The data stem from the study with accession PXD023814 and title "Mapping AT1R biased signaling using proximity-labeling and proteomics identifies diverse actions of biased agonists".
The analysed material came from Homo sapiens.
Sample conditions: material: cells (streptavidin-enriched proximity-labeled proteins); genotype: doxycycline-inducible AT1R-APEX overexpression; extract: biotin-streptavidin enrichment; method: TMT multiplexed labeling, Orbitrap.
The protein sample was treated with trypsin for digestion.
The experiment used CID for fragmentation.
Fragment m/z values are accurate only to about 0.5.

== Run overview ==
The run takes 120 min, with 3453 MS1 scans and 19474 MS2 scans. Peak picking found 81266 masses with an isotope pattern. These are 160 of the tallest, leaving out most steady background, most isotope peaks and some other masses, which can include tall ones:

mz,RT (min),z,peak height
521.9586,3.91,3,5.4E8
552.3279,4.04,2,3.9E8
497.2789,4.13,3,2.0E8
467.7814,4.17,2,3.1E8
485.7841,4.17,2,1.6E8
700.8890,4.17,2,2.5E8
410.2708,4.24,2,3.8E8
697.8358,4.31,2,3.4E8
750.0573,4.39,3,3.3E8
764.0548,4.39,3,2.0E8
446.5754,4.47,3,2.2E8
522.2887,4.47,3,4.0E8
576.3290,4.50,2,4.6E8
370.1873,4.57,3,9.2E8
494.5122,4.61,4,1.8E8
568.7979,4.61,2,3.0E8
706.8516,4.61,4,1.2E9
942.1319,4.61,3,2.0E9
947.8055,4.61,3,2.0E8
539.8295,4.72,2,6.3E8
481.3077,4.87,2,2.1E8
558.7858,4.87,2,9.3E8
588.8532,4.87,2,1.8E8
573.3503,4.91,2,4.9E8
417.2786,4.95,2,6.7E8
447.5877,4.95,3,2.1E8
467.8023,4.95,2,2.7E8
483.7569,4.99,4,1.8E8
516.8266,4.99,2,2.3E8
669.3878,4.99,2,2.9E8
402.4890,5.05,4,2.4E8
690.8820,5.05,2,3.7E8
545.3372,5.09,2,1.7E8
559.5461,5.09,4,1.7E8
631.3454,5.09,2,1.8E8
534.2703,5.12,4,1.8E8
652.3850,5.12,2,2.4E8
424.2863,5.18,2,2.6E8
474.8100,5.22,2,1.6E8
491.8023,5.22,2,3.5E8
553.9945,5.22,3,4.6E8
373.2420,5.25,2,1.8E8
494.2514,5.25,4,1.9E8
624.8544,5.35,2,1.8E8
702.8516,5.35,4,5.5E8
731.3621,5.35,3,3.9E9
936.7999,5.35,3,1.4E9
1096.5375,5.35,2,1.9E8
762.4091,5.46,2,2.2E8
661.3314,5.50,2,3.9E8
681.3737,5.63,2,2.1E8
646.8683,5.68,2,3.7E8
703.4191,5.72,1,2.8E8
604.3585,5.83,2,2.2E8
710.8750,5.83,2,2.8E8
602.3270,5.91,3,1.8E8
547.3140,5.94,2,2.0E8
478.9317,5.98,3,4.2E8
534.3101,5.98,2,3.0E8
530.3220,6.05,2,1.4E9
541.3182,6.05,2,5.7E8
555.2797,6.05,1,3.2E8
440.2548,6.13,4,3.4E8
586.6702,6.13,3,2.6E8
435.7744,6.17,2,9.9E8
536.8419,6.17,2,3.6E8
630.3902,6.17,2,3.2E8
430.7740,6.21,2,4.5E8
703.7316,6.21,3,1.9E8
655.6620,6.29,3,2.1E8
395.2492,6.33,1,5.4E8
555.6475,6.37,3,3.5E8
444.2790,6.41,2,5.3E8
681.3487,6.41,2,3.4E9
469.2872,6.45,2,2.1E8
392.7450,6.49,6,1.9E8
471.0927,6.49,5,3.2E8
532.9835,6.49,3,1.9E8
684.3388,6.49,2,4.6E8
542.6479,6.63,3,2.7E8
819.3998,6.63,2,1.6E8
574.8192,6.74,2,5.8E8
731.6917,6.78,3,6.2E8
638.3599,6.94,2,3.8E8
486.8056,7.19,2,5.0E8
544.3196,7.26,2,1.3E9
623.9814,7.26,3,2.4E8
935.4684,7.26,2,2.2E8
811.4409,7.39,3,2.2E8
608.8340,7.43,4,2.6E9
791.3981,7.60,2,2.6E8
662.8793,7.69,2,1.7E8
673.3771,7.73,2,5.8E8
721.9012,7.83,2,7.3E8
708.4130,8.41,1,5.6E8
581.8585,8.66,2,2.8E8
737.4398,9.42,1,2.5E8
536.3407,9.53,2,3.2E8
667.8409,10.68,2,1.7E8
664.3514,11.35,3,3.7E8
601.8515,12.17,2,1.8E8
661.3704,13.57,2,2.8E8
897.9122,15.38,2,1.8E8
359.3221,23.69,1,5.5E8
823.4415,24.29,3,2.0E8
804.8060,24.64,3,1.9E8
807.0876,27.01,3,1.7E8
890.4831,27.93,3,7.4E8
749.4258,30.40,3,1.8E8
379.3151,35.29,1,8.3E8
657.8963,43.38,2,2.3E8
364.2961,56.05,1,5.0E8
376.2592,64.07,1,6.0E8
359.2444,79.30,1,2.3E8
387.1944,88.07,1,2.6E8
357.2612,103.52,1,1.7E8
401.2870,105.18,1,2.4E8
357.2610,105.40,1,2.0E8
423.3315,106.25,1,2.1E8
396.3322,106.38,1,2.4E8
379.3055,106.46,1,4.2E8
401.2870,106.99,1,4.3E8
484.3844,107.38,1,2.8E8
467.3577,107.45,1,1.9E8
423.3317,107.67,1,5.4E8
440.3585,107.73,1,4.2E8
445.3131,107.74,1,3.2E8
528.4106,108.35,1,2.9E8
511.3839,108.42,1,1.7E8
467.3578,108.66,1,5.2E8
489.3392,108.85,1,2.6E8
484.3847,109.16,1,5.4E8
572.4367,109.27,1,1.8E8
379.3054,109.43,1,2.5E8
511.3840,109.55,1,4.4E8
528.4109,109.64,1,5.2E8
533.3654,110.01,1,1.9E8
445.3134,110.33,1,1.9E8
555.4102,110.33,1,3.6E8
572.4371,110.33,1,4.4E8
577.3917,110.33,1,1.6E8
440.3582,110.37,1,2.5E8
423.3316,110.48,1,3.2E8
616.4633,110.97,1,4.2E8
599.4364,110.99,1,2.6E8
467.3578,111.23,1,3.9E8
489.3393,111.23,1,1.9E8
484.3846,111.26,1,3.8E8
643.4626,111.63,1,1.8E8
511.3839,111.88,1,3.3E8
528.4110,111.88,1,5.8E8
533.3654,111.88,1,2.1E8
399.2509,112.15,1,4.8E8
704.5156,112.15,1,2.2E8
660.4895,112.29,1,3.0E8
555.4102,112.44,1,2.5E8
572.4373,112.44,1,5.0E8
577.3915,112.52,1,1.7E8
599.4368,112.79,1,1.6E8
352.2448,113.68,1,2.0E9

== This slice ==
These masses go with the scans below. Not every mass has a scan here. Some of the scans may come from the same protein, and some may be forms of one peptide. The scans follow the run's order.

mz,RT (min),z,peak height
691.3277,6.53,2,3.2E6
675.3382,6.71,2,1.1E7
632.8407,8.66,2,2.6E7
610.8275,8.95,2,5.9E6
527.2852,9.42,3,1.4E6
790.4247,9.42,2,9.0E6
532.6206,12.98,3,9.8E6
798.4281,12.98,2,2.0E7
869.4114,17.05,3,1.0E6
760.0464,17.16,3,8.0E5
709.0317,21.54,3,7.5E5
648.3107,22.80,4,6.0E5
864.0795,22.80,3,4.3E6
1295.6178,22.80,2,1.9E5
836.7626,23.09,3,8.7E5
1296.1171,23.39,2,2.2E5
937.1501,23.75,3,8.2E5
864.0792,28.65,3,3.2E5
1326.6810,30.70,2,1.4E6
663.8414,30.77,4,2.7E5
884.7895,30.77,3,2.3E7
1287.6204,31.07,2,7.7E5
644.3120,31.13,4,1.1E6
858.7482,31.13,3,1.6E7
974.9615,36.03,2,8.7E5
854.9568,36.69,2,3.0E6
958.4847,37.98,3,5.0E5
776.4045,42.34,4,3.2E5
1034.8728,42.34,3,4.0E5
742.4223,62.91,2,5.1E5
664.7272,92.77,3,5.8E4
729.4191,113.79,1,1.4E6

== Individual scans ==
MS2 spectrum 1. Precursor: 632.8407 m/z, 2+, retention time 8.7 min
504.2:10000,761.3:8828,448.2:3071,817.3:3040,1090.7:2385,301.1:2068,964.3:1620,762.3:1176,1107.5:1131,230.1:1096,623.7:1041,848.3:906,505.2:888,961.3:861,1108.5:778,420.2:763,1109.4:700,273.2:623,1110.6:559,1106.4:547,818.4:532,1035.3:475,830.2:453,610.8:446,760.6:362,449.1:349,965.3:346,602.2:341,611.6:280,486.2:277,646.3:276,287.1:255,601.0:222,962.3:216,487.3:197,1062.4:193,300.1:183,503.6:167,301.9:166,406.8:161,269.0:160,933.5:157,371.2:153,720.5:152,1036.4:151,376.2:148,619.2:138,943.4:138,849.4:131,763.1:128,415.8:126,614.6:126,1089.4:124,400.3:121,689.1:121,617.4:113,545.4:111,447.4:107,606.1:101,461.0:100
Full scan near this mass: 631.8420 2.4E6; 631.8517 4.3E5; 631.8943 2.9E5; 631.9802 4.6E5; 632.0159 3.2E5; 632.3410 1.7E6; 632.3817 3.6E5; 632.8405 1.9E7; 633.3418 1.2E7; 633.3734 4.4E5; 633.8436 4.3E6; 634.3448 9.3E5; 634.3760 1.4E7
Marked peaks: y4 = 504.2, y7 = 817.3, y8 = 964.3, b1 = 301.1, b2 = 448.2, b4 = 646.3, b5 = 761.3, b6 = 848.3, b7 = 961.3, y2-NH3 = 287.1, y4-H2O = 486.2, y5-NH3 = 602.2, b6-H2O = 830.2, a1 = 273.2, a2 = 420.2, p-H2O^2+ = 623.7, b2 isotope = 449.1, y4 isotope = 505.2, b5 isotope = 762.3, y7 isotope = 818.4, b6 isotope = 849.4, b7 isotope = 962.3, y8 isotope = 965.3
Peptide: [TMT6plex]-AFPTDSLER
Confidence: firm, 99%

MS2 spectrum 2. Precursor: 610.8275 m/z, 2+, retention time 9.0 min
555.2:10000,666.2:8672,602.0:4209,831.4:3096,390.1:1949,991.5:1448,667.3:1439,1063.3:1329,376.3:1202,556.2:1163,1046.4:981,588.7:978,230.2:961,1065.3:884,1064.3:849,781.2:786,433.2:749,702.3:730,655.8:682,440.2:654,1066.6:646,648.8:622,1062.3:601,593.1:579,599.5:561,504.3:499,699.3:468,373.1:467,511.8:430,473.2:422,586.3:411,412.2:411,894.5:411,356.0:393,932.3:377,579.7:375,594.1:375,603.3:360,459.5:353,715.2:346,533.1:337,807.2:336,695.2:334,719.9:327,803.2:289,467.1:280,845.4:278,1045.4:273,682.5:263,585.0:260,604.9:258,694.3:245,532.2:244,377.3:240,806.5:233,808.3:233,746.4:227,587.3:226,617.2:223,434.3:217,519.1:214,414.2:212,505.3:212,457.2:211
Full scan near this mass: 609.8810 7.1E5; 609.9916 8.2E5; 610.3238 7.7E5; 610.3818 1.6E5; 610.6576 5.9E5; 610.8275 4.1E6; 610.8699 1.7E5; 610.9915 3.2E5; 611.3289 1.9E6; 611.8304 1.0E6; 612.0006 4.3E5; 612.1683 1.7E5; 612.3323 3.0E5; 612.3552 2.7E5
Marked peaks: none
Peptide: unknown

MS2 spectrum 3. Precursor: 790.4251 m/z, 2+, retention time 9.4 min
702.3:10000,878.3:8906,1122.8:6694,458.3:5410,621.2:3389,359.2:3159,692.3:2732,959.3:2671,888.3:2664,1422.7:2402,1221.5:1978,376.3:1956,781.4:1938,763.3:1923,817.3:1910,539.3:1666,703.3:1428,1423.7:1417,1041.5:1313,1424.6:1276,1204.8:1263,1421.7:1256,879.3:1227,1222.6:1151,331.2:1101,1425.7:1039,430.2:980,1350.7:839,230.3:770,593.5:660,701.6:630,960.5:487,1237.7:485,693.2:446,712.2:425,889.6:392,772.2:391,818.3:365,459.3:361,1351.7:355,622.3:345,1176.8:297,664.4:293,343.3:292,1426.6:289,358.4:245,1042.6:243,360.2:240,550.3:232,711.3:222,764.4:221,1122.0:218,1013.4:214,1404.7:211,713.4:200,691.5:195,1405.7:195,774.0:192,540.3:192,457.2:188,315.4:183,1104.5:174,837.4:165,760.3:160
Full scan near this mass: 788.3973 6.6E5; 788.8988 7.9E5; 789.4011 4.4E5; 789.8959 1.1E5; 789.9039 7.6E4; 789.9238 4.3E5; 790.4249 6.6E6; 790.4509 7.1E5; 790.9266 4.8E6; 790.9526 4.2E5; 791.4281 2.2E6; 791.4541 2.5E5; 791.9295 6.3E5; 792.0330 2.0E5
Marked peaks: y1 = 376.3, y2 = 539.3, y3 = 702.3, y4 = 817.3, y5 = 888.3, y6 = 959.3, y8 = 1221.5, b1 = 359.2, b2 = 458.3, b3 = 621.2, b4 = 692.3, b5 = 763.3, b6 = 878.3, b7 = 1041.5, y7-H2O = 1104.5, a1 = 331.2, a2 = 430.2, a4 = 664.4, a7 = 1013.4, p-H2O^2+ = 781.4, b1 isotope = 360.2, b2 isotope = 459.3, y2 isotope = 540.3, b3 isotope = 622.3, b4 isotope = 693.2, y3 isotope = 703.3, b5 isotope = 764.4, y4 isotope = 818.3, b6 isotope = 879.3, y6 isotope = 960.5, b7 isotope = 1042.6, y8 isotope = 1222.6
Peptide: [TMT6plex]-EVYAADYYK[TMT6plex]
Confidence: firm, 99%

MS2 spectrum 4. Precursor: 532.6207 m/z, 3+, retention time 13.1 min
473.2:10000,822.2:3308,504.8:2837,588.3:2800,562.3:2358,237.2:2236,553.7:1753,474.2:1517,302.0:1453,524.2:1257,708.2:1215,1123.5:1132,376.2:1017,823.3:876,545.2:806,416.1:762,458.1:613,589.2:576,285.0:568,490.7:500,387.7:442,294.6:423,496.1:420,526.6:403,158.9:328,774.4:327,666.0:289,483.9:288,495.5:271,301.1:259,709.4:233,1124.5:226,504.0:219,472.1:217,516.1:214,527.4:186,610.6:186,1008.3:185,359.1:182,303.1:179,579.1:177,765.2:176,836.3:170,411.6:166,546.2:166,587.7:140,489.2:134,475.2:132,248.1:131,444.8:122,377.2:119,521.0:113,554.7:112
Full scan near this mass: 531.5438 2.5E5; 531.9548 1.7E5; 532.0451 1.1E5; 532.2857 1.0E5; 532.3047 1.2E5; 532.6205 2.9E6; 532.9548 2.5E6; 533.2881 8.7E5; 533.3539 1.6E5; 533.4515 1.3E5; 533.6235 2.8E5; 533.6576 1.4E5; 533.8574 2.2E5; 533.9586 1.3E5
Marked peaks: y1 = 376.2, y2 = 473.2, y2^2+ = 237.2, y3 = 588.3, y3^2+ = 294.6, y4 = 774.4, y4^2+ = 387.7, b2 = 458.1, b3 = 545.2, b4 = 708.2, b5 = 822.2, b6^2+ = 504.8, b7 = 1123.5, b7^2+ = 562.3, b7-H2O^2+ or b7-NH3^2+ = 553.7, imm W = 158.9, y1 isotope = 377.2, y2 isotope = 474.2, b3 isotope = 546.2, y3 isotope = 589.2, b4 isotope = 709.4, b5 isotope = 823.3, b7 isotope = 1124.5
Peptide: [TMT6plex]-EVSYNWDPK[TMT6plex]
Confidence: firm, 99%

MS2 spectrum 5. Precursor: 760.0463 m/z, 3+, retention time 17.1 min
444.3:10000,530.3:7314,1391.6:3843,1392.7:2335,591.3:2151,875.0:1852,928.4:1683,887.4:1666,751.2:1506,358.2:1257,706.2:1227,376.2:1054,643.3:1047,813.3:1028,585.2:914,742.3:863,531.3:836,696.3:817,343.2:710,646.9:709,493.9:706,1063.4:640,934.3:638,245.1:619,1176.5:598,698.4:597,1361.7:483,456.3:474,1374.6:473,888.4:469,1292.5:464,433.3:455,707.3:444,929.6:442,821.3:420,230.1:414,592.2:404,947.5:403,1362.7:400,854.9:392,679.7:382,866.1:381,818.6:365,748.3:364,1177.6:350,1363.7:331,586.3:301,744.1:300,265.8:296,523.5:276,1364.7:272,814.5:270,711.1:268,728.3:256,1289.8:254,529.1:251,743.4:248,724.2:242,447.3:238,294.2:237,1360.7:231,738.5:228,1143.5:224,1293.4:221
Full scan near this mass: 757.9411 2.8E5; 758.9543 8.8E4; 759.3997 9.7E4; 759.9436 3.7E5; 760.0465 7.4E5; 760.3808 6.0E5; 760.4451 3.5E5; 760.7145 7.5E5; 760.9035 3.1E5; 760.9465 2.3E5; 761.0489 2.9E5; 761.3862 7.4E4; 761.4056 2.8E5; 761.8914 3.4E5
Marked peaks: y1 = 376.2, y2 = 433.3, y3 = 530.3, y4 = 643.3, y6 = 887.4, y6^2+ = 444.3, y13^2+ = 854.9, y15^2+ = 947.5, b12 = 1292.5, b13 = 1391.6, b13^2+ = 696.3, b16^2+ = 875.0, y1-H2O = 358.2, y3 isotope = 531.3, y6 isotope = 888.4, b12 isotope = 1293.4, b13 isotope = 1392.7
Peptide: SSPLGQNDNSEYVPM[Oxidation]LPGK[TMT6plex]
Confidence: good, 90%

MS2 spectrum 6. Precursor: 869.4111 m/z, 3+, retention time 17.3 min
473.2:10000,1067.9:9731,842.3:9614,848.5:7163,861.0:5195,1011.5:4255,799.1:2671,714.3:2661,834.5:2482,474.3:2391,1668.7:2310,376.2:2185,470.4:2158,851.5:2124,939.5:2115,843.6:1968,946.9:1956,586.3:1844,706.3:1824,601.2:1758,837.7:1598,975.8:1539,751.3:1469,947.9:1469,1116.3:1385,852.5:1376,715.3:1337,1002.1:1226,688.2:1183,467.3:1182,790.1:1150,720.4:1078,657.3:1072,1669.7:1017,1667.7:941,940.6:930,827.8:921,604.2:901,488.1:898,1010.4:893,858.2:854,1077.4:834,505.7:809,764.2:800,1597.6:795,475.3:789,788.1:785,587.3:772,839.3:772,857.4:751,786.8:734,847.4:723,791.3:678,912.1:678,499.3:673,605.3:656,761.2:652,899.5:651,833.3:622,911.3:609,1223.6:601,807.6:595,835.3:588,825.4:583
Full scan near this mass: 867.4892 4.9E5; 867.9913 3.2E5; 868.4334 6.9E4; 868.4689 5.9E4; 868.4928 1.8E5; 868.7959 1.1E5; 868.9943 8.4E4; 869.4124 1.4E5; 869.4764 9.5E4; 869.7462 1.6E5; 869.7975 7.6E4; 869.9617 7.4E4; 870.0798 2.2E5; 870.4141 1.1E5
Marked peaks: y1 = 376.2, y2 = 473.2, y3 = 586.3, y4 = 657.3, y5 = 714.3, y7 = 842.3, y8 = 939.5, y8^2+ = 470.4, y9 = 1010.4, y9^2+ = 505.7, b12 = 1667.7, b12^2+ = 834.5, b14^2+ = 911.3, b15^2+ = 946.9, b16^2+ = 975.8, b18^2+ = 1067.9, b19^2+ = 1116.3, y13-NH3 = 1597.6, b17-H2O^2+ = 1002.1, y2 isotope = 474.3, y3 isotope = 587.3, y5 isotope = 715.3, y8 isotope = 940.6
Peptide: [TMT6plex]-DNDSESDYM[Oxidation]FM[Oxidation]APGAGAIPK[TMT6plex]
Confidence: firm, 99%

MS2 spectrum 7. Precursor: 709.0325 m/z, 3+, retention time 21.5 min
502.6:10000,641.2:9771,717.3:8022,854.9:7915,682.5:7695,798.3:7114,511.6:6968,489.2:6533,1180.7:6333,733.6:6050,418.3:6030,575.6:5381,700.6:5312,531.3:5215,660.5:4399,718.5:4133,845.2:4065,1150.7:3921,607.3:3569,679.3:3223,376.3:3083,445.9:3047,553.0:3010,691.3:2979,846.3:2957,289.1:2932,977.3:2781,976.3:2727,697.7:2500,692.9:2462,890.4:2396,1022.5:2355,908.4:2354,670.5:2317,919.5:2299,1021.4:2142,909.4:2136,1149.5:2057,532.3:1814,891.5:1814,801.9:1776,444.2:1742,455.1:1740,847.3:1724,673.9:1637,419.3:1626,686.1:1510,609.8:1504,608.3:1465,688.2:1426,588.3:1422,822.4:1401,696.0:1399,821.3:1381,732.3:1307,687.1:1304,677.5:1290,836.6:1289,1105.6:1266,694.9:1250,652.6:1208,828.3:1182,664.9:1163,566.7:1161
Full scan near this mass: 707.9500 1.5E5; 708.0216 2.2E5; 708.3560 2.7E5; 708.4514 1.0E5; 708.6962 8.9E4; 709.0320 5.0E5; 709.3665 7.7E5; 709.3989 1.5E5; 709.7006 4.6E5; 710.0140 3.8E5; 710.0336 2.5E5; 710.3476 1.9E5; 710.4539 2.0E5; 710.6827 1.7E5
Marked peaks: y2 = 289.1, y3 = 418.3, y4 = 531.3, y5 = 660.5, y6 = 717.3, y7 = 845.2, y8^2+ = 489.2, y9^2+ = 553.0, y10^2+ = 609.8, b2 = 444.2, b3 = 607.3, b5 = 821.3, b6 = 908.4, b7 = 1021.4, b8 = 1149.5, b8^2+ = 575.6, b9^2+ = 641.2, b11^2+ = 733.6, b12^2+ = 798.3, b13^2+ = 854.9, y7-NH3 = 828.3, b6-H2O = 890.4, b10-H2O^2+ = 696.0, y8 or b15^2+ = 976.3, y3 isotope = 419.3, y4 isotope = 532.3, b3 isotope = 608.3
Peptide: [TMT6plex]-TIYVDSLQMQGEIENR
Confidence: firm, 99%

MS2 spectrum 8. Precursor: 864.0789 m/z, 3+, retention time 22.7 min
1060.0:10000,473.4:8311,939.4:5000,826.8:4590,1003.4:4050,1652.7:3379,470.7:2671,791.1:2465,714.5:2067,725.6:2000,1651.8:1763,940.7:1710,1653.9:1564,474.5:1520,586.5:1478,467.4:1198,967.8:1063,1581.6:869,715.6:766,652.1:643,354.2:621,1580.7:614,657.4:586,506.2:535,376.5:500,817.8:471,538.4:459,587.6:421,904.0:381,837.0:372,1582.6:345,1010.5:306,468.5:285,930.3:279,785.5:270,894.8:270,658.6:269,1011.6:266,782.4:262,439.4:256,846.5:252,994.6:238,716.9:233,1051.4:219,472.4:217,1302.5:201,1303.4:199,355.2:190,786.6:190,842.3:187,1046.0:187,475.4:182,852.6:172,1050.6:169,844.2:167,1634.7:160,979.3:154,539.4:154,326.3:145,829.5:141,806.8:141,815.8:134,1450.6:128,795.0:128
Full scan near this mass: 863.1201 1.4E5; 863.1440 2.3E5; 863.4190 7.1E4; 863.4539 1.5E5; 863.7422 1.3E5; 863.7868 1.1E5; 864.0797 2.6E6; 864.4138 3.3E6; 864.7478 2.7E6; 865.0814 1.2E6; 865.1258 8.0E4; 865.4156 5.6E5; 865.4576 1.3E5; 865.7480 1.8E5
Relative to scan 6, this peptide measures about 16.00 Da lighter. Recurring here: scan 6's y1, y2, y3, y4, y5, y8^2+, y9 and y9^2+. Moved by the same mass, divided by the ion's charge: scan 6's b12 to 1651.8, b12^2+ to 826.8, b16^2+ to 967.8.
Marked peaks: y1 = 376.5, y2 = 473.4, y3 = 586.5, y4 = 657.4, y5 = 714.5, y6 = 785.5, y8^2+ = 470.7, y9 = 1010.5, y9^2+ = 506.2, b9 = 1302.5, b10^2+ = 725.6, b11 = 1580.7, b11^2+ = 791.1, b12 = 1651.8, b12^2+ = 826.8, b16^2+ = 967.8, y2 isotope = 474.5, y3 isotope = 587.6, y4 isotope = 658.6, y5 isotope = 715.6, b9 isotope = 1303.4
Peptide: [TMT6plex]-DNDSESDYM[Oxidation]FMAPGAGAIPK[TMT6plex]
Confidence: firm, 98%

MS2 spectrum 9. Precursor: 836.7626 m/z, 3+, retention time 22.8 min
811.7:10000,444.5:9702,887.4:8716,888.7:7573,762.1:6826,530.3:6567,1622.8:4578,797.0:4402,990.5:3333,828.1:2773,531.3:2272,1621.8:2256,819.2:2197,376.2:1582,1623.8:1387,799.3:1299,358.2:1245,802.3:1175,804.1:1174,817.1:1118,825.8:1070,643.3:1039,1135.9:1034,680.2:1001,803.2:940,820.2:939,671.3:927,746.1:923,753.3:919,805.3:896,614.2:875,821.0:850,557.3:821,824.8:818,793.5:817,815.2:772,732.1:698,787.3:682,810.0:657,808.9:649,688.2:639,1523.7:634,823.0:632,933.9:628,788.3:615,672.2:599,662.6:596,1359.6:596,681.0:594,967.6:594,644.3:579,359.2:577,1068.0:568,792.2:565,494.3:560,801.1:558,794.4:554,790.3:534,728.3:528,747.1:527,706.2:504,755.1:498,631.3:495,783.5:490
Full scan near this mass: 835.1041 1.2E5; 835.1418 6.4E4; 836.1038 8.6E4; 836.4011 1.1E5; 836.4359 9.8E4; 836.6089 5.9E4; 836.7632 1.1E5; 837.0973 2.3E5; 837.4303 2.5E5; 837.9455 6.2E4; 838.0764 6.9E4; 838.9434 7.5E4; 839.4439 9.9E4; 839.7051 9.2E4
Against scan 5, the neutral mass is about 230.15 Da heavier. Shared peaks include scan 5's y1, y3, y4, y6 and y6^2+. Shifted by that mass, divided by the ion's charge: scan 5's b13 to 1621.8, b13^2+ to 811.7, b16^2+ to 990.5.
Marked peaks: y1 = 376.2, y3 = 530.3, y4 = 643.3, y5 = 790.3, y6 = 887.4, y6^2+ = 444.5, b4 = 614.2, b5 = 671.3, b6 = 799.3, b11 = 1359.6, b11^2+ = 680.2, b12^2+ = 762.1, b13 = 1621.8, b13^2+ = 811.7, b16^2+ = 990.5, y1-H2O = 358.2, b13-H2O^2+ = 802.3, b12-H2O^2+ or b12-NH3^2+ = 753.3, y3 isotope = 531.3, y4 isotope = 644.3
Peptide: [TMT6plex]-SSPLGQNDN[Deamidated]SEYVPM[Oxidation]LPGK[TMT6plex]
Confidence: tentative, 55%
Other candidates: [TMT6plex]-SSPLGQN[Deamidated]DNSEYVPM[Oxidation]LPGK[TMT6plex], speculative, 35%
The doubt is over which residue is modified.

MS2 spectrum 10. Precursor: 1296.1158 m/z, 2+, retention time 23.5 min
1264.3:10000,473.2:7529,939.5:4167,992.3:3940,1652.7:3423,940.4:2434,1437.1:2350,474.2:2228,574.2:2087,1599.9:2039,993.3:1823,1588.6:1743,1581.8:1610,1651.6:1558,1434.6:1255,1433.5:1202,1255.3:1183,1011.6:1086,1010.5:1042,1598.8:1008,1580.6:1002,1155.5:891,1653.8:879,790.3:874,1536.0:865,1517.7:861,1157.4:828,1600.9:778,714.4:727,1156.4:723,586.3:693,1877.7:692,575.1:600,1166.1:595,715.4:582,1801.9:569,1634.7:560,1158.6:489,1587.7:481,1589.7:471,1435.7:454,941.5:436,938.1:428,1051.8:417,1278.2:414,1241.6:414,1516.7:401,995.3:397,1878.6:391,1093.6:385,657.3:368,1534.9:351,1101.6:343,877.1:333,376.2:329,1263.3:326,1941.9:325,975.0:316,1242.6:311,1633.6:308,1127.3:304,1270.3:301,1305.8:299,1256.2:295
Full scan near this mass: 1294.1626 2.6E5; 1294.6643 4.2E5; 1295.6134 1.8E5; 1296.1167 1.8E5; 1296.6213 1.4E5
Marked peaks: y1 = 376.2, y2 = 473.2, y3 = 586.3, y4 = 657.3, y5 = 714.4, y8 = 939.5, y9 = 1010.5, y10 = 1157.4, y13 = 1598.8, b3 = 574.2, b5 = 790.3, b7 = 992.3, b8 = 1155.5, b10 = 1433.5, b11 = 1580.6, b12 = 1651.6, y13-NH3 = 1581.8, b12-H2O = 1633.6, b12-NH3 = 1634.7, a8 = 1127.3, y2 isotope = 474.2, b3 isotope = 575.1, y8 isotope = 940.4, b7 isotope = 993.3, b8 isotope = 1156.4, y10 isotope = 1158.6, b10 isotope = 1434.6
Peptide: [TMT6plex]-DNDSESDYMFM[Oxidation]APGAGAIPK[TMT6plex] at M+1
Confidence: firm, 98%

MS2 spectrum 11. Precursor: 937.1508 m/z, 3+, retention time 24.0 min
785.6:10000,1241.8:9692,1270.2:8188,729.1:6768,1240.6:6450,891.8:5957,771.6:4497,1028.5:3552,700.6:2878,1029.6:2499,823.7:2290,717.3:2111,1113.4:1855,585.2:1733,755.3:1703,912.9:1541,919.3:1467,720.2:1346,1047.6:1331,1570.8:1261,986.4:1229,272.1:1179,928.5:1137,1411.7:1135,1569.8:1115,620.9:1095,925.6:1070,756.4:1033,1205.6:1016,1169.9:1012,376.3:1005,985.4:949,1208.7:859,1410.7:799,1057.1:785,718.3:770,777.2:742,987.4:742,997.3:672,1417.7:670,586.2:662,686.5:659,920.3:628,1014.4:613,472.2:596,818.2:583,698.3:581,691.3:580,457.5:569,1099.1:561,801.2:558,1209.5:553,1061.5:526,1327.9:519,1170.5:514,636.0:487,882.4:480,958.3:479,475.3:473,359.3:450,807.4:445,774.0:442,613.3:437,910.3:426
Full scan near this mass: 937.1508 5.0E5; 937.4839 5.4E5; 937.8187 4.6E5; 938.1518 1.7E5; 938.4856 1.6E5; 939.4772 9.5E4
Marked peaks: y2 = 272.1, y4 = 472.2, y5 = 585.2, y6 = 698.3, y7 = 755.3, y9 = 1028.5, y11 = 1240.6, y11^2+ = 620.9, y13 = 1410.7, y17^2+ = 912.9, b4 = 717.3, b4^2+ = 359.3, b5 = 818.2, b7 = 986.4, b9 = 1170.5, b11^2+ = 700.6, b12^2+ = 729.1, b13 = 1569.8, b13^2+ = 785.6, b15^2+ = 891.8, b19^2+ = 1113.4, b20^2+ = 1169.9, b21^2+ = 1205.6, b15-H2O^2+ = 882.4, y5 isotope = 586.2, b4 isotope = 718.3, y7 isotope = 756.4, b7 isotope = 987.4, y9 isotope = 1029.6, b13 isotope = 1570.8
Peptide: [TMT6plex]-RESN[Deamidated]TPAPSTQGLPDSWGIIAEPR
Confidence: good, 95%

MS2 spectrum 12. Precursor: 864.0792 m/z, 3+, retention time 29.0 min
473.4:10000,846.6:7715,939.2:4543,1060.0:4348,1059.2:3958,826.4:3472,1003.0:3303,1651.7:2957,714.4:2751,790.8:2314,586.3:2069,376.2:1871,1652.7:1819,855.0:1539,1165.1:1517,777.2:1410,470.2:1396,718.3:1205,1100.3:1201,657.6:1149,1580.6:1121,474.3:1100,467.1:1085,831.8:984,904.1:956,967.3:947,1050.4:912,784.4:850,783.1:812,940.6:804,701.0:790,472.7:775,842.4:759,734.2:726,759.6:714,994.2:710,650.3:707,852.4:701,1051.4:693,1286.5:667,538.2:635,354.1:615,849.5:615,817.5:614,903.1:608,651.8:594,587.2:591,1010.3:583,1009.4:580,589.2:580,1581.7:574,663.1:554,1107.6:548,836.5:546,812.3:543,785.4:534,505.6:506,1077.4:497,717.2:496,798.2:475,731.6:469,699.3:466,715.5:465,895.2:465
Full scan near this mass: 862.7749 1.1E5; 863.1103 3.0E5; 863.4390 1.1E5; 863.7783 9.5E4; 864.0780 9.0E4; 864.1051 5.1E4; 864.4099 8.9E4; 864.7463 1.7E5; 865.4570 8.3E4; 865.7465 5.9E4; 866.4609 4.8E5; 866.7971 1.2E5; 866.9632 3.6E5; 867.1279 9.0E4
Same precursor as scan 8, but 6 min later. Recurring here: scan 8's b12, b12^2+, y1, y2, y3, y4, y5 and y8^2+.
Marked peaks: y1 = 376.2, y2 = 473.4, y3 = 586.3, y4 = 657.6, y5 = 714.4, y7 = 842.4, y8^2+ = 470.2, y12^2+ = 718.3, b11 = 1580.6, b11^2+ = 790.8, b12 = 1651.7, b12^2+ = 826.4, b15^2+ = 939.2, b16^2+ = 967.3, b17^2+ = 1003.0, b18^2+ = 1059.2, b12-H2O^2+ = 817.5, b18-H2O^2+ = 1050.4, y2 isotope = 474.3, y3 isotope = 587.2, y5 isotope = 715.5, b11 isotope = 1581.7, b12 isotope = 1652.7
Peptide: [TMT6plex]-DNDSESDYM[Oxidation]FMAPGAGAIPK[TMT6plex]
Confidence: tentative, 55%
Other candidates: [TMT6plex]-DNDSESDYMFM[Oxidation]APGAGAIPK[TMT6plex], tentative, 40%
The doubt is over which residue is modified.

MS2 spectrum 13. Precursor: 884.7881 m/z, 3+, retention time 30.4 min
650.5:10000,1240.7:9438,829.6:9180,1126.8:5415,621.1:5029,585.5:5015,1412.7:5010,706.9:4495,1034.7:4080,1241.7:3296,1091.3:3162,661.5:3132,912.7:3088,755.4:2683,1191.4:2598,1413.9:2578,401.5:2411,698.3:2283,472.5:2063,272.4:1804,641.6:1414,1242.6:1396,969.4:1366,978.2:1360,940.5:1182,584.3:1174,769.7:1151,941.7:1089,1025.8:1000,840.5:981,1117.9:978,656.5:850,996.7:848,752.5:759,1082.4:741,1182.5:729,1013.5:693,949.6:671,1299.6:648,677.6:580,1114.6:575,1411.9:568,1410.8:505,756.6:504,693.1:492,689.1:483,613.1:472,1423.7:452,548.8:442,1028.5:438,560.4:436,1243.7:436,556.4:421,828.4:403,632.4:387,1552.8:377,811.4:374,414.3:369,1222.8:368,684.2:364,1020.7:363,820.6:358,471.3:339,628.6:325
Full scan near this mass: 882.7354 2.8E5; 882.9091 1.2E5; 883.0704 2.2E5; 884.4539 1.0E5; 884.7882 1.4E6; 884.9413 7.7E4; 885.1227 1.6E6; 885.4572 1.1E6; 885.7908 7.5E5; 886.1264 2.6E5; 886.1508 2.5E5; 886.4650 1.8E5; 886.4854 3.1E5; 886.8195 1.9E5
Against scan 11, the neutral mass is about 157.09 Da lighter. Shared peaks include scan 11's y2, y4, y5, y9, y11, y11^2+, y13 and y17^2+. Shifted by that mass, divided by the ion's charge: scan 11's b4 to 560.4 (b3 here), b5 to 661.5 (b4 here), b7 to 829.6 (b6 here), b9 to 1013.5 (b8 here), b12^2+ to 650.5 (b11^2+ here).
Marked peaks: y2 = 272.4, y3 = 401.5, y4 = 472.5, y5 = 585.5, y8^2+ = 471.3, y9 = 1028.5, y11 = 1240.7, y11^2+ = 621.1, y12^2+ = 677.6, y13 = 1410.8, y14^2+ = 769.7, y15^2+ = 820.6, y17^2+ = 912.7, y19^2+ = 996.7, b3 = 560.4, b4 = 661.5, b6 = 829.6, b8 = 1013.5, b9 = 1114.6, b11 = 1299.6, b11^2+ = 650.5, b12 = 1412.7, b12^2+ = 706.9, b16^2+ = 949.6, b17^2+ = 978.2, b18^2+ = 1034.7, b19^2+ = 1091.3, b20^2+ = 1126.8, b21^2+ = 1191.4, y11-H2O = 1222.8, b11-H2O^2+ = 641.6, b16-H2O^2+ = 940.5, b17-H2O^2+ = 969.4, b18-H2O^2+ = 1025.8, b19-H2O^2+ = 1082.4, b20-H2O^2+ = 1117.9, y6 or b12-H2O^2+ = 698.3, y7 or b13^2+ = 755.4, y11 isotope = 1241.7, b12 isotope = 1413.9
Peptide: [TMT6plex]-ESNTPAPSTQGLPDSWGIIAEPR
Confidence: firm, 99%

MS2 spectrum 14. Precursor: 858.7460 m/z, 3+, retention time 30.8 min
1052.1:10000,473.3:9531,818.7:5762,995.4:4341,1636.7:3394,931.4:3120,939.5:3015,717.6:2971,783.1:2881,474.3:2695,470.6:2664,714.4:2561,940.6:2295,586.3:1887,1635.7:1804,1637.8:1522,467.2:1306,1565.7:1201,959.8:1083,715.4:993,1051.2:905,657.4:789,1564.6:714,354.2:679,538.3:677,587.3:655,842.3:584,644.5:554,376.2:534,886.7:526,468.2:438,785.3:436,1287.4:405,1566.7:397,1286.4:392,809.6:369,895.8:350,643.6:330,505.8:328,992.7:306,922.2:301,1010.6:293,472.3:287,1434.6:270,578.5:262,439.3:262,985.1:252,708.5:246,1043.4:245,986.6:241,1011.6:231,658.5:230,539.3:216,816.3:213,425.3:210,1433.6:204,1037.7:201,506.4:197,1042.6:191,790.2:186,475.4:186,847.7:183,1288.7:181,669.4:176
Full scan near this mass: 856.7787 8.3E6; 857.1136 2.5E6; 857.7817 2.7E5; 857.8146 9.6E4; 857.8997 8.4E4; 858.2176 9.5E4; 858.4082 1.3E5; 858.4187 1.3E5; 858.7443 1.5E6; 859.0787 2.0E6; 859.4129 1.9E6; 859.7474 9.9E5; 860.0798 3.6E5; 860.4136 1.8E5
Compared with scan 8, this peptide measures about 16.00 Da lighter. Recurring here: that scan's y2, y3, y4, y5, y6, y8^2+, y9 and y9^2+. Moved by the same mass, divided by the ion's charge: that scan's b9 to 1286.4, b10^2+ to 717.6, b11 to 1564.6, b12 to 1635.7, b12^2+ to 818.7.
Marked peaks: y1 = 376.2, y2 = 473.3, y3 = 586.3, y4 = 657.4, y5 = 714.4, y6 = 785.3, y8 = 939.5, y8^2+ = 470.6, y9 = 1010.6, y9^2+ = 505.8, y11 = 1288.7, b5 = 790.2, b9 = 1286.4, b10 = 1433.6, b10^2+ = 717.6, b11 = 1564.6, b12 = 1635.7, b12^2+ = 818.7, b15^2+ = 931.4, b16^2+ = 959.8, b17^2+ = 995.4, b18^2+ = 1051.2, y13-NH3 = 1565.7, b11^2+ or y13-H2O^2+ = 783.1, y2 isotope = 474.3, y3 isotope = 587.3, y4 isotope = 658.5, y5 isotope = 715.4, y8 isotope = 940.6, y9 isotope = 1011.6, y13-NH3 isotope = 1566.7
Peptide: [TMT6plex]-DNDSESDYMFMAPGAGAIPK[TMT6plex]
Confidence: firm, 99%

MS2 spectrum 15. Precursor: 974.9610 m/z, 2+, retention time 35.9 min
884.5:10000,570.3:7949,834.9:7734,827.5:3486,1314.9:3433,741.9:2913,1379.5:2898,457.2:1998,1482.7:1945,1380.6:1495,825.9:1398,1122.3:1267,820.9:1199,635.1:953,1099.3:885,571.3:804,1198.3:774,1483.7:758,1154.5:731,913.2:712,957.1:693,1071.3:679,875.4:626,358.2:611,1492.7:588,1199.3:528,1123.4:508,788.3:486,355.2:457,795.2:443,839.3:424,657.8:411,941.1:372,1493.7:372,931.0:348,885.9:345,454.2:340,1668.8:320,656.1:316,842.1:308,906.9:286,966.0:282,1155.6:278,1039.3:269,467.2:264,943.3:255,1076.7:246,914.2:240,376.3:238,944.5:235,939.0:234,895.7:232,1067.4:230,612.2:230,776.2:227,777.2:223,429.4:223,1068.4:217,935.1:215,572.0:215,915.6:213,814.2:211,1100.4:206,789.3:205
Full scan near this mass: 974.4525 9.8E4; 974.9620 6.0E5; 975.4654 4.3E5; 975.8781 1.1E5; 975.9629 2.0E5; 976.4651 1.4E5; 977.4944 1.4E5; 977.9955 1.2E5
Marked peaks: y3 = 467.2, y5 = 635.1, y6 = 795.2, y9 = 1122.3, y11 = 1379.5, y12 = 1492.7, b1 = 358.2, b2 = 457.2, b3 = 570.3, b5 = 827.5, b7 = 1039.3, b8 = 1154.5, b9 = 1314.9, b11 = 1482.7, b12 = 1668.8, a2 = 429.4, p-H2O^2+ = 966.0, b3 isotope = 571.3, y9 isotope = 1123.4, b8 isotope = 1155.6, y11 isotope = 1380.6, b11 isotope = 1483.7, y12 isotope = 1493.7
Peptide: [TMT6plex]-QVLPC[Carbamidomethyl]PDDC[Carbamidomethyl]PAWVY
Confidence: firm, 99%

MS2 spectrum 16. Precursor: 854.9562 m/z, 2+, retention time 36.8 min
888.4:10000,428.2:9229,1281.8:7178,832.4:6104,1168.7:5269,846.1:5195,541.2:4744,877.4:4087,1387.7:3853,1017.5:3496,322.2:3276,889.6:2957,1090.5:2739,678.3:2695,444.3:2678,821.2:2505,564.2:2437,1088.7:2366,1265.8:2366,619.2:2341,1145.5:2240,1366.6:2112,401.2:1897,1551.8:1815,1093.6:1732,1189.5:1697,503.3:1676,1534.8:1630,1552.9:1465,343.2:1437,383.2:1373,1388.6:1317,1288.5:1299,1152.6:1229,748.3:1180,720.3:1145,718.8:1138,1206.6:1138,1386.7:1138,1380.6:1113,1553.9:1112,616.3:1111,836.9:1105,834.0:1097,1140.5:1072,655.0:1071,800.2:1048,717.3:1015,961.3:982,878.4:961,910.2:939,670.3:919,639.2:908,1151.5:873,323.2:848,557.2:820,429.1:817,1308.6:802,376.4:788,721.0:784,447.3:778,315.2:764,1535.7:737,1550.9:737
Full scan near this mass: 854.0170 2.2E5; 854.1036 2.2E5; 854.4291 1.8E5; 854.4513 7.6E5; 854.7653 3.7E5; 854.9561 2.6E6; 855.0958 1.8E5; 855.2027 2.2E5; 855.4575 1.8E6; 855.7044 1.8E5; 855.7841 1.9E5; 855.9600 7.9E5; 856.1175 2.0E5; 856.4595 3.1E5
Marked peaks: y5 = 619.2, y6 = 748.3, y7 = 877.4, y9 = 1093.6, y10 = 1206.6, y11 = 1366.6, b1 = 343.2, b2 = 503.3, b3 = 616.3, b4 = 717.3, b5 = 832.4, b7 = 1090.5, b8 = 1189.5, b9 = 1288.5, b11 = 1534.8, a1 = 315.2, p-H2O^2+ = 846.1, y7 isotope = 878.4, b11 isotope = 1535.7
Peptide: [TMT6plex]-LC[Carbamidomethyl]LTDEEVVFVR
Confidence: good, 90%

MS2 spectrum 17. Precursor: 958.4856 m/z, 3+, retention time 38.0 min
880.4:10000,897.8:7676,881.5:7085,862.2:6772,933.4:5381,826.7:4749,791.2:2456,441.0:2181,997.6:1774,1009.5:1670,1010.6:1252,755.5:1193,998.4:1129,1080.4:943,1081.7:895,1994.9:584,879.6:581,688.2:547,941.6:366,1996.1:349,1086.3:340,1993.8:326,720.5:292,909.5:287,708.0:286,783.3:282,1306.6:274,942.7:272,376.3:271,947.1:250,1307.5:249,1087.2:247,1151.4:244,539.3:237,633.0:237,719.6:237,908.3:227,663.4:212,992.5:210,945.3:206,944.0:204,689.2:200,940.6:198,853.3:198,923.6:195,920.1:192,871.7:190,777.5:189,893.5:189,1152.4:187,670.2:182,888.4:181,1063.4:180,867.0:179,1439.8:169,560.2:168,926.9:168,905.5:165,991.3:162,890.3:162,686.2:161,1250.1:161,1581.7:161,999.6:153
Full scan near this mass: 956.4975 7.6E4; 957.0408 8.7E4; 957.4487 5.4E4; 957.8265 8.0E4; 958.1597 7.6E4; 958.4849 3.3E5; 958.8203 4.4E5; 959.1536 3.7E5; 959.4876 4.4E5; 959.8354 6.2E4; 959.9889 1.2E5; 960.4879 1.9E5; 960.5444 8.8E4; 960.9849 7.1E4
Marked peaks: y1 = 376.3, y2 = 539.3, y4 = 783.3, y5 = 880.4, y5^2+ = 441.0, y6 = 1009.5, y7 = 1080.4, y8 = 1151.4, b6 = 560.2, b7 = 688.2, b11 = 1086.3, b14^2+ = 663.4, b15^2+ = 719.6, b16^2+ = 755.5, b17^2+ = 791.2, b18^2+ = 826.7, b19^2+ = 862.2, b20^2+ = 897.8, b21^2+ = 933.4, b22 = 1993.8, b22^2+ = 997.6, y6-NH3 = 992.5, b7 isotope = 689.2, y5 isotope = 881.5, y6 isotope = 1010.6, b11 isotope = 1087.2, y8 isotope = 1152.4
Peptide: C[Carbamidomethyl]GTLGAQPDGEPAALAAAAAAEPPFYK[TMT6plex]
Confidence: good, 90%

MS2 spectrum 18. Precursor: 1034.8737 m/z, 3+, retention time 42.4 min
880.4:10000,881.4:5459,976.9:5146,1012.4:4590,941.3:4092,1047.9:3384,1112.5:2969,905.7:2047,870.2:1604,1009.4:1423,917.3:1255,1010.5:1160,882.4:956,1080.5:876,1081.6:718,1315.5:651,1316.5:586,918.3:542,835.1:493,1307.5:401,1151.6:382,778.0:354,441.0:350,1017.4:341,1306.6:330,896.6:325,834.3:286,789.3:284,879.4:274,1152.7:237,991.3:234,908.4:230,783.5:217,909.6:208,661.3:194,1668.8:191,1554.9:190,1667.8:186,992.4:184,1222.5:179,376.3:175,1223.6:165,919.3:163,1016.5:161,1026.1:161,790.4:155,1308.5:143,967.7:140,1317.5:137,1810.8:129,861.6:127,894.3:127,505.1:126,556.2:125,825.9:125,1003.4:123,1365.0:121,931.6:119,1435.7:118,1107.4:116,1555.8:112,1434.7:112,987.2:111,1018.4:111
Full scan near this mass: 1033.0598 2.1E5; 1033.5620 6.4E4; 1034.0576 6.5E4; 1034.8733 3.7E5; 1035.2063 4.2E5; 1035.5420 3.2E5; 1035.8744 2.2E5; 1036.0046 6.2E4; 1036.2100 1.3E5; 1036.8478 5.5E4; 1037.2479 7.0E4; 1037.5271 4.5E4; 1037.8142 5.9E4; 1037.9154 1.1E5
Compared with scan 17, the neutral mass is about 229.16 Da heavier. Shared peaks include that scan's y4, y5, y6 and y7. Shifted by that mass, divided by the ion's charge: scan 17's b6 to 789.3, b7 to 917.3, b11 to 1315.5, b14^2+ to 778.0, b15^2+ to 834.3.
Marked peaks: y4 = 783.5, y5 = 880.4, y6 = 1009.4, y7 = 1080.5, b6 = 789.3, b7 = 917.3, b11 = 1315.5, b14^2+ = 778.0, b15^2+ = 834.3, b16^2+ = 870.2, b17^2+ = 905.7, b18^2+ = 941.3, b19^2+ = 976.9, b20^2+ = 1012.4, b21^2+ = 1047.9, b9-NH3 or b22^2+ = 1112.5, b6 isotope = 790.4, y5 isotope = 881.4, b7 isotope = 918.3, y6 isotope = 1010.5, y7 isotope = 1081.6, b11 isotope = 1316.5
Peptide: [TMT6plex]-C[Carbamidomethyl]GTLGAQPDGEPAALAAAAAAEPPFYK[TMT6plex]
Confidence: firm, 99%

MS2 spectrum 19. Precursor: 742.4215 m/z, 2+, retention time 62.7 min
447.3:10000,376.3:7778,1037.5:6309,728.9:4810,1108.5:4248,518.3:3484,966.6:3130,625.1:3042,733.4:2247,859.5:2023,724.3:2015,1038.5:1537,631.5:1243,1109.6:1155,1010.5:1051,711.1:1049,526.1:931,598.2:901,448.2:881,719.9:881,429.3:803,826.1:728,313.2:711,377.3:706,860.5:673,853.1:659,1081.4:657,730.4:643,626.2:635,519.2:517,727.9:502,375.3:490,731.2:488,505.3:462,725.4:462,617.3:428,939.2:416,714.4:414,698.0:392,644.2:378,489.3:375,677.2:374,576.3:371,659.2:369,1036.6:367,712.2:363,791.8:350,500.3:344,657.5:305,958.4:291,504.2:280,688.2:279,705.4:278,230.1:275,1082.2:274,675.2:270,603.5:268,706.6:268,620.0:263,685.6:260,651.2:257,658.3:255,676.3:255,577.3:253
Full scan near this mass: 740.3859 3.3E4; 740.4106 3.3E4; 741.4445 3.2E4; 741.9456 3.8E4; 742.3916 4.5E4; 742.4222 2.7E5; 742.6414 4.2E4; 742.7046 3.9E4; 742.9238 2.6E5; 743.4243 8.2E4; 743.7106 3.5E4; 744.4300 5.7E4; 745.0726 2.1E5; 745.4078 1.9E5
Marked peaks: none
Peptide: none found

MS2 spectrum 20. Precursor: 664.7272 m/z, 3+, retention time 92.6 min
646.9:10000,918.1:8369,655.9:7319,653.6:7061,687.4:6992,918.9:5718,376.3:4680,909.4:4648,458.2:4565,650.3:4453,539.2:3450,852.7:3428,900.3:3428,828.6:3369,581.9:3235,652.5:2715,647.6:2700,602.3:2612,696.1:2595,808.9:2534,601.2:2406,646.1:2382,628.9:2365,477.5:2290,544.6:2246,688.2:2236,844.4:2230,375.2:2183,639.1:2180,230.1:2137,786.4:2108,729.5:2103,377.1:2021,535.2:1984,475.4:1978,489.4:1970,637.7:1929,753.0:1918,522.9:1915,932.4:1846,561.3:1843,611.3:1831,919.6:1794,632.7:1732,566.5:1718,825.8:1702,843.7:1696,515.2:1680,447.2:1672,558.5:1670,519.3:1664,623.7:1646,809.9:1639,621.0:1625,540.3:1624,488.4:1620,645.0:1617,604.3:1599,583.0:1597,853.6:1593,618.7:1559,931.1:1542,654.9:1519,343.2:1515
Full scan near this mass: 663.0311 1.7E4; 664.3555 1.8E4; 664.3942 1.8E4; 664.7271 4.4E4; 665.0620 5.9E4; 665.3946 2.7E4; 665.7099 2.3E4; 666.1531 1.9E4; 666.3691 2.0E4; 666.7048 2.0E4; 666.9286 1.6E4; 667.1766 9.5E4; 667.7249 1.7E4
Marked peaks: none
Peptide: unidentified

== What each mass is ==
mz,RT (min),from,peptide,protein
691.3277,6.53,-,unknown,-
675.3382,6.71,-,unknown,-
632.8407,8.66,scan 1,[TMT6plex]-AFPTDSLER,IRS4
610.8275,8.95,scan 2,unknown,-
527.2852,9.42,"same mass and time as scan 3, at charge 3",[TMT6plex]-EVYAADYYK[TMT6plex],ROR2
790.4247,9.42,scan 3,[TMT6plex]-EVYAADYYK[TMT6plex],ROR2
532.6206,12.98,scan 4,[TMT6plex]-EVSYNWDPK[TMT6plex],IRS4
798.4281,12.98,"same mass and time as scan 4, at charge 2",[TMT6plex]-EVSYNWDPK[TMT6plex],IRS4
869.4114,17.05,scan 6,[TMT6plex]-DNDSESDYM[Oxidation]FM[Oxidation]APGAGAIPK[TMT6plex],IRS4
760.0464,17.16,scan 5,SSPLGQNDNSEYVPM[Oxidation]LPGK[TMT6plex],IRS4
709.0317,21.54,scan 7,[TMT6plex]-TIYVDSLQMQGEIENR,ROR2
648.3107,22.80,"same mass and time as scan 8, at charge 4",[TMT6plex]-DNDSESDYM[Oxidation]FMAPGAGAIPK[TMT6plex],IRS4
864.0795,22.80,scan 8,[TMT6plex]-DNDSESDYM[Oxidation]FMAPGAGAIPK[TMT6plex],IRS4
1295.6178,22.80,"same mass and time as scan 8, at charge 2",[TMT6plex]-DNDSESDYM[Oxidation]FMAPGAGAIPK[TMT6plex],IRS4
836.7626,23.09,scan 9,[TMT6plex]-SSPLGQNDN[Deamidated]SEYVPM[Oxidation]LPGK[TMT6plex] (site uncertain),IRS4
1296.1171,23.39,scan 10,[TMT6plex]-DNDSESDYMFM[Oxidation]APGAGAIPK[TMT6plex] at M+1,IRS4
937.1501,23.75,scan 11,[TMT6plex]-RESN[Deamidated]TPAPSTQGLPDSWGIIAEPR,IRS4
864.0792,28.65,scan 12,[TMT6plex]-DNDSESDYM[Oxidation]FMAPGAGAIPK[TMT6plex] (site uncertain),IRS4
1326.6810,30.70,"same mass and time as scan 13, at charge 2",[TMT6plex]-ESNTPAPSTQGLPDSWGIIAEPR,IRS4
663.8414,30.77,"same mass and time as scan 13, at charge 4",[TMT6plex]-ESNTPAPSTQGLPDSWGIIAEPR,IRS4
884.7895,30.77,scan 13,[TMT6plex]-ESNTPAPSTQGLPDSWGIIAEPR,IRS4
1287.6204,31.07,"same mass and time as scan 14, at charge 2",[TMT6plex]-DNDSESDYMFMAPGAGAIPK[TMT6plex],IRS4
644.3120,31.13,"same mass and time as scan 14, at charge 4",[TMT6plex]-DNDSESDYMFMAPGAGAIPK[TMT6plex],IRS4
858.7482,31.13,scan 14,[TMT6plex]-DNDSESDYMFMAPGAGAIPK[TMT6plex],IRS4
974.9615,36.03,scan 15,[TMT6plex]-QVLPC[Carbamidomethyl]PDDC[Carbamidomethyl]PAWVY,ROR2
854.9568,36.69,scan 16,[TMT6plex]-LC[Carbamidomethyl]LTDEEVVFVR,IRS4
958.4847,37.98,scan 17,C[Carbamidomethyl]GTLGAQPDGEPAALAAAAAAEPPFYK[TMT6plex],IRS4
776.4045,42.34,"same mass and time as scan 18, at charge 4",[TMT6plex]-C[Carbamidomethyl]GTLGAQPDGEPAALAAAAAAEPPFYK[TMT6plex],IRS4
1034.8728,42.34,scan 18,[TMT6plex]-C[Carbamidomethyl]GTLGAQPDGEPAALAAAAAAEPPFYK[TMT6plex],IRS4
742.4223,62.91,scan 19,unknown,-
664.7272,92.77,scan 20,unknown,-
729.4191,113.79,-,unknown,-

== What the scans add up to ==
- Scans 1, 4, 5, 6, 8, 9, 10, 11, 12, 13, 14, 16, 17 and 18: 8 peptides of Insulin receptor substrate 4 (IRS4, O14654). These scans cover residues 206-232, 256-267, 772-791, 817-835, 844-852, 929-952 and 1102-1110 of its 1257 residues.
- Scans 3, 7 and 15: 3 peptides of Tyrosine-protein kinase transmembrane receptor ROR2 (ROR2, Q01974). These scans cover residues 190-205, 639-647 and 709-722 of its 943 residues.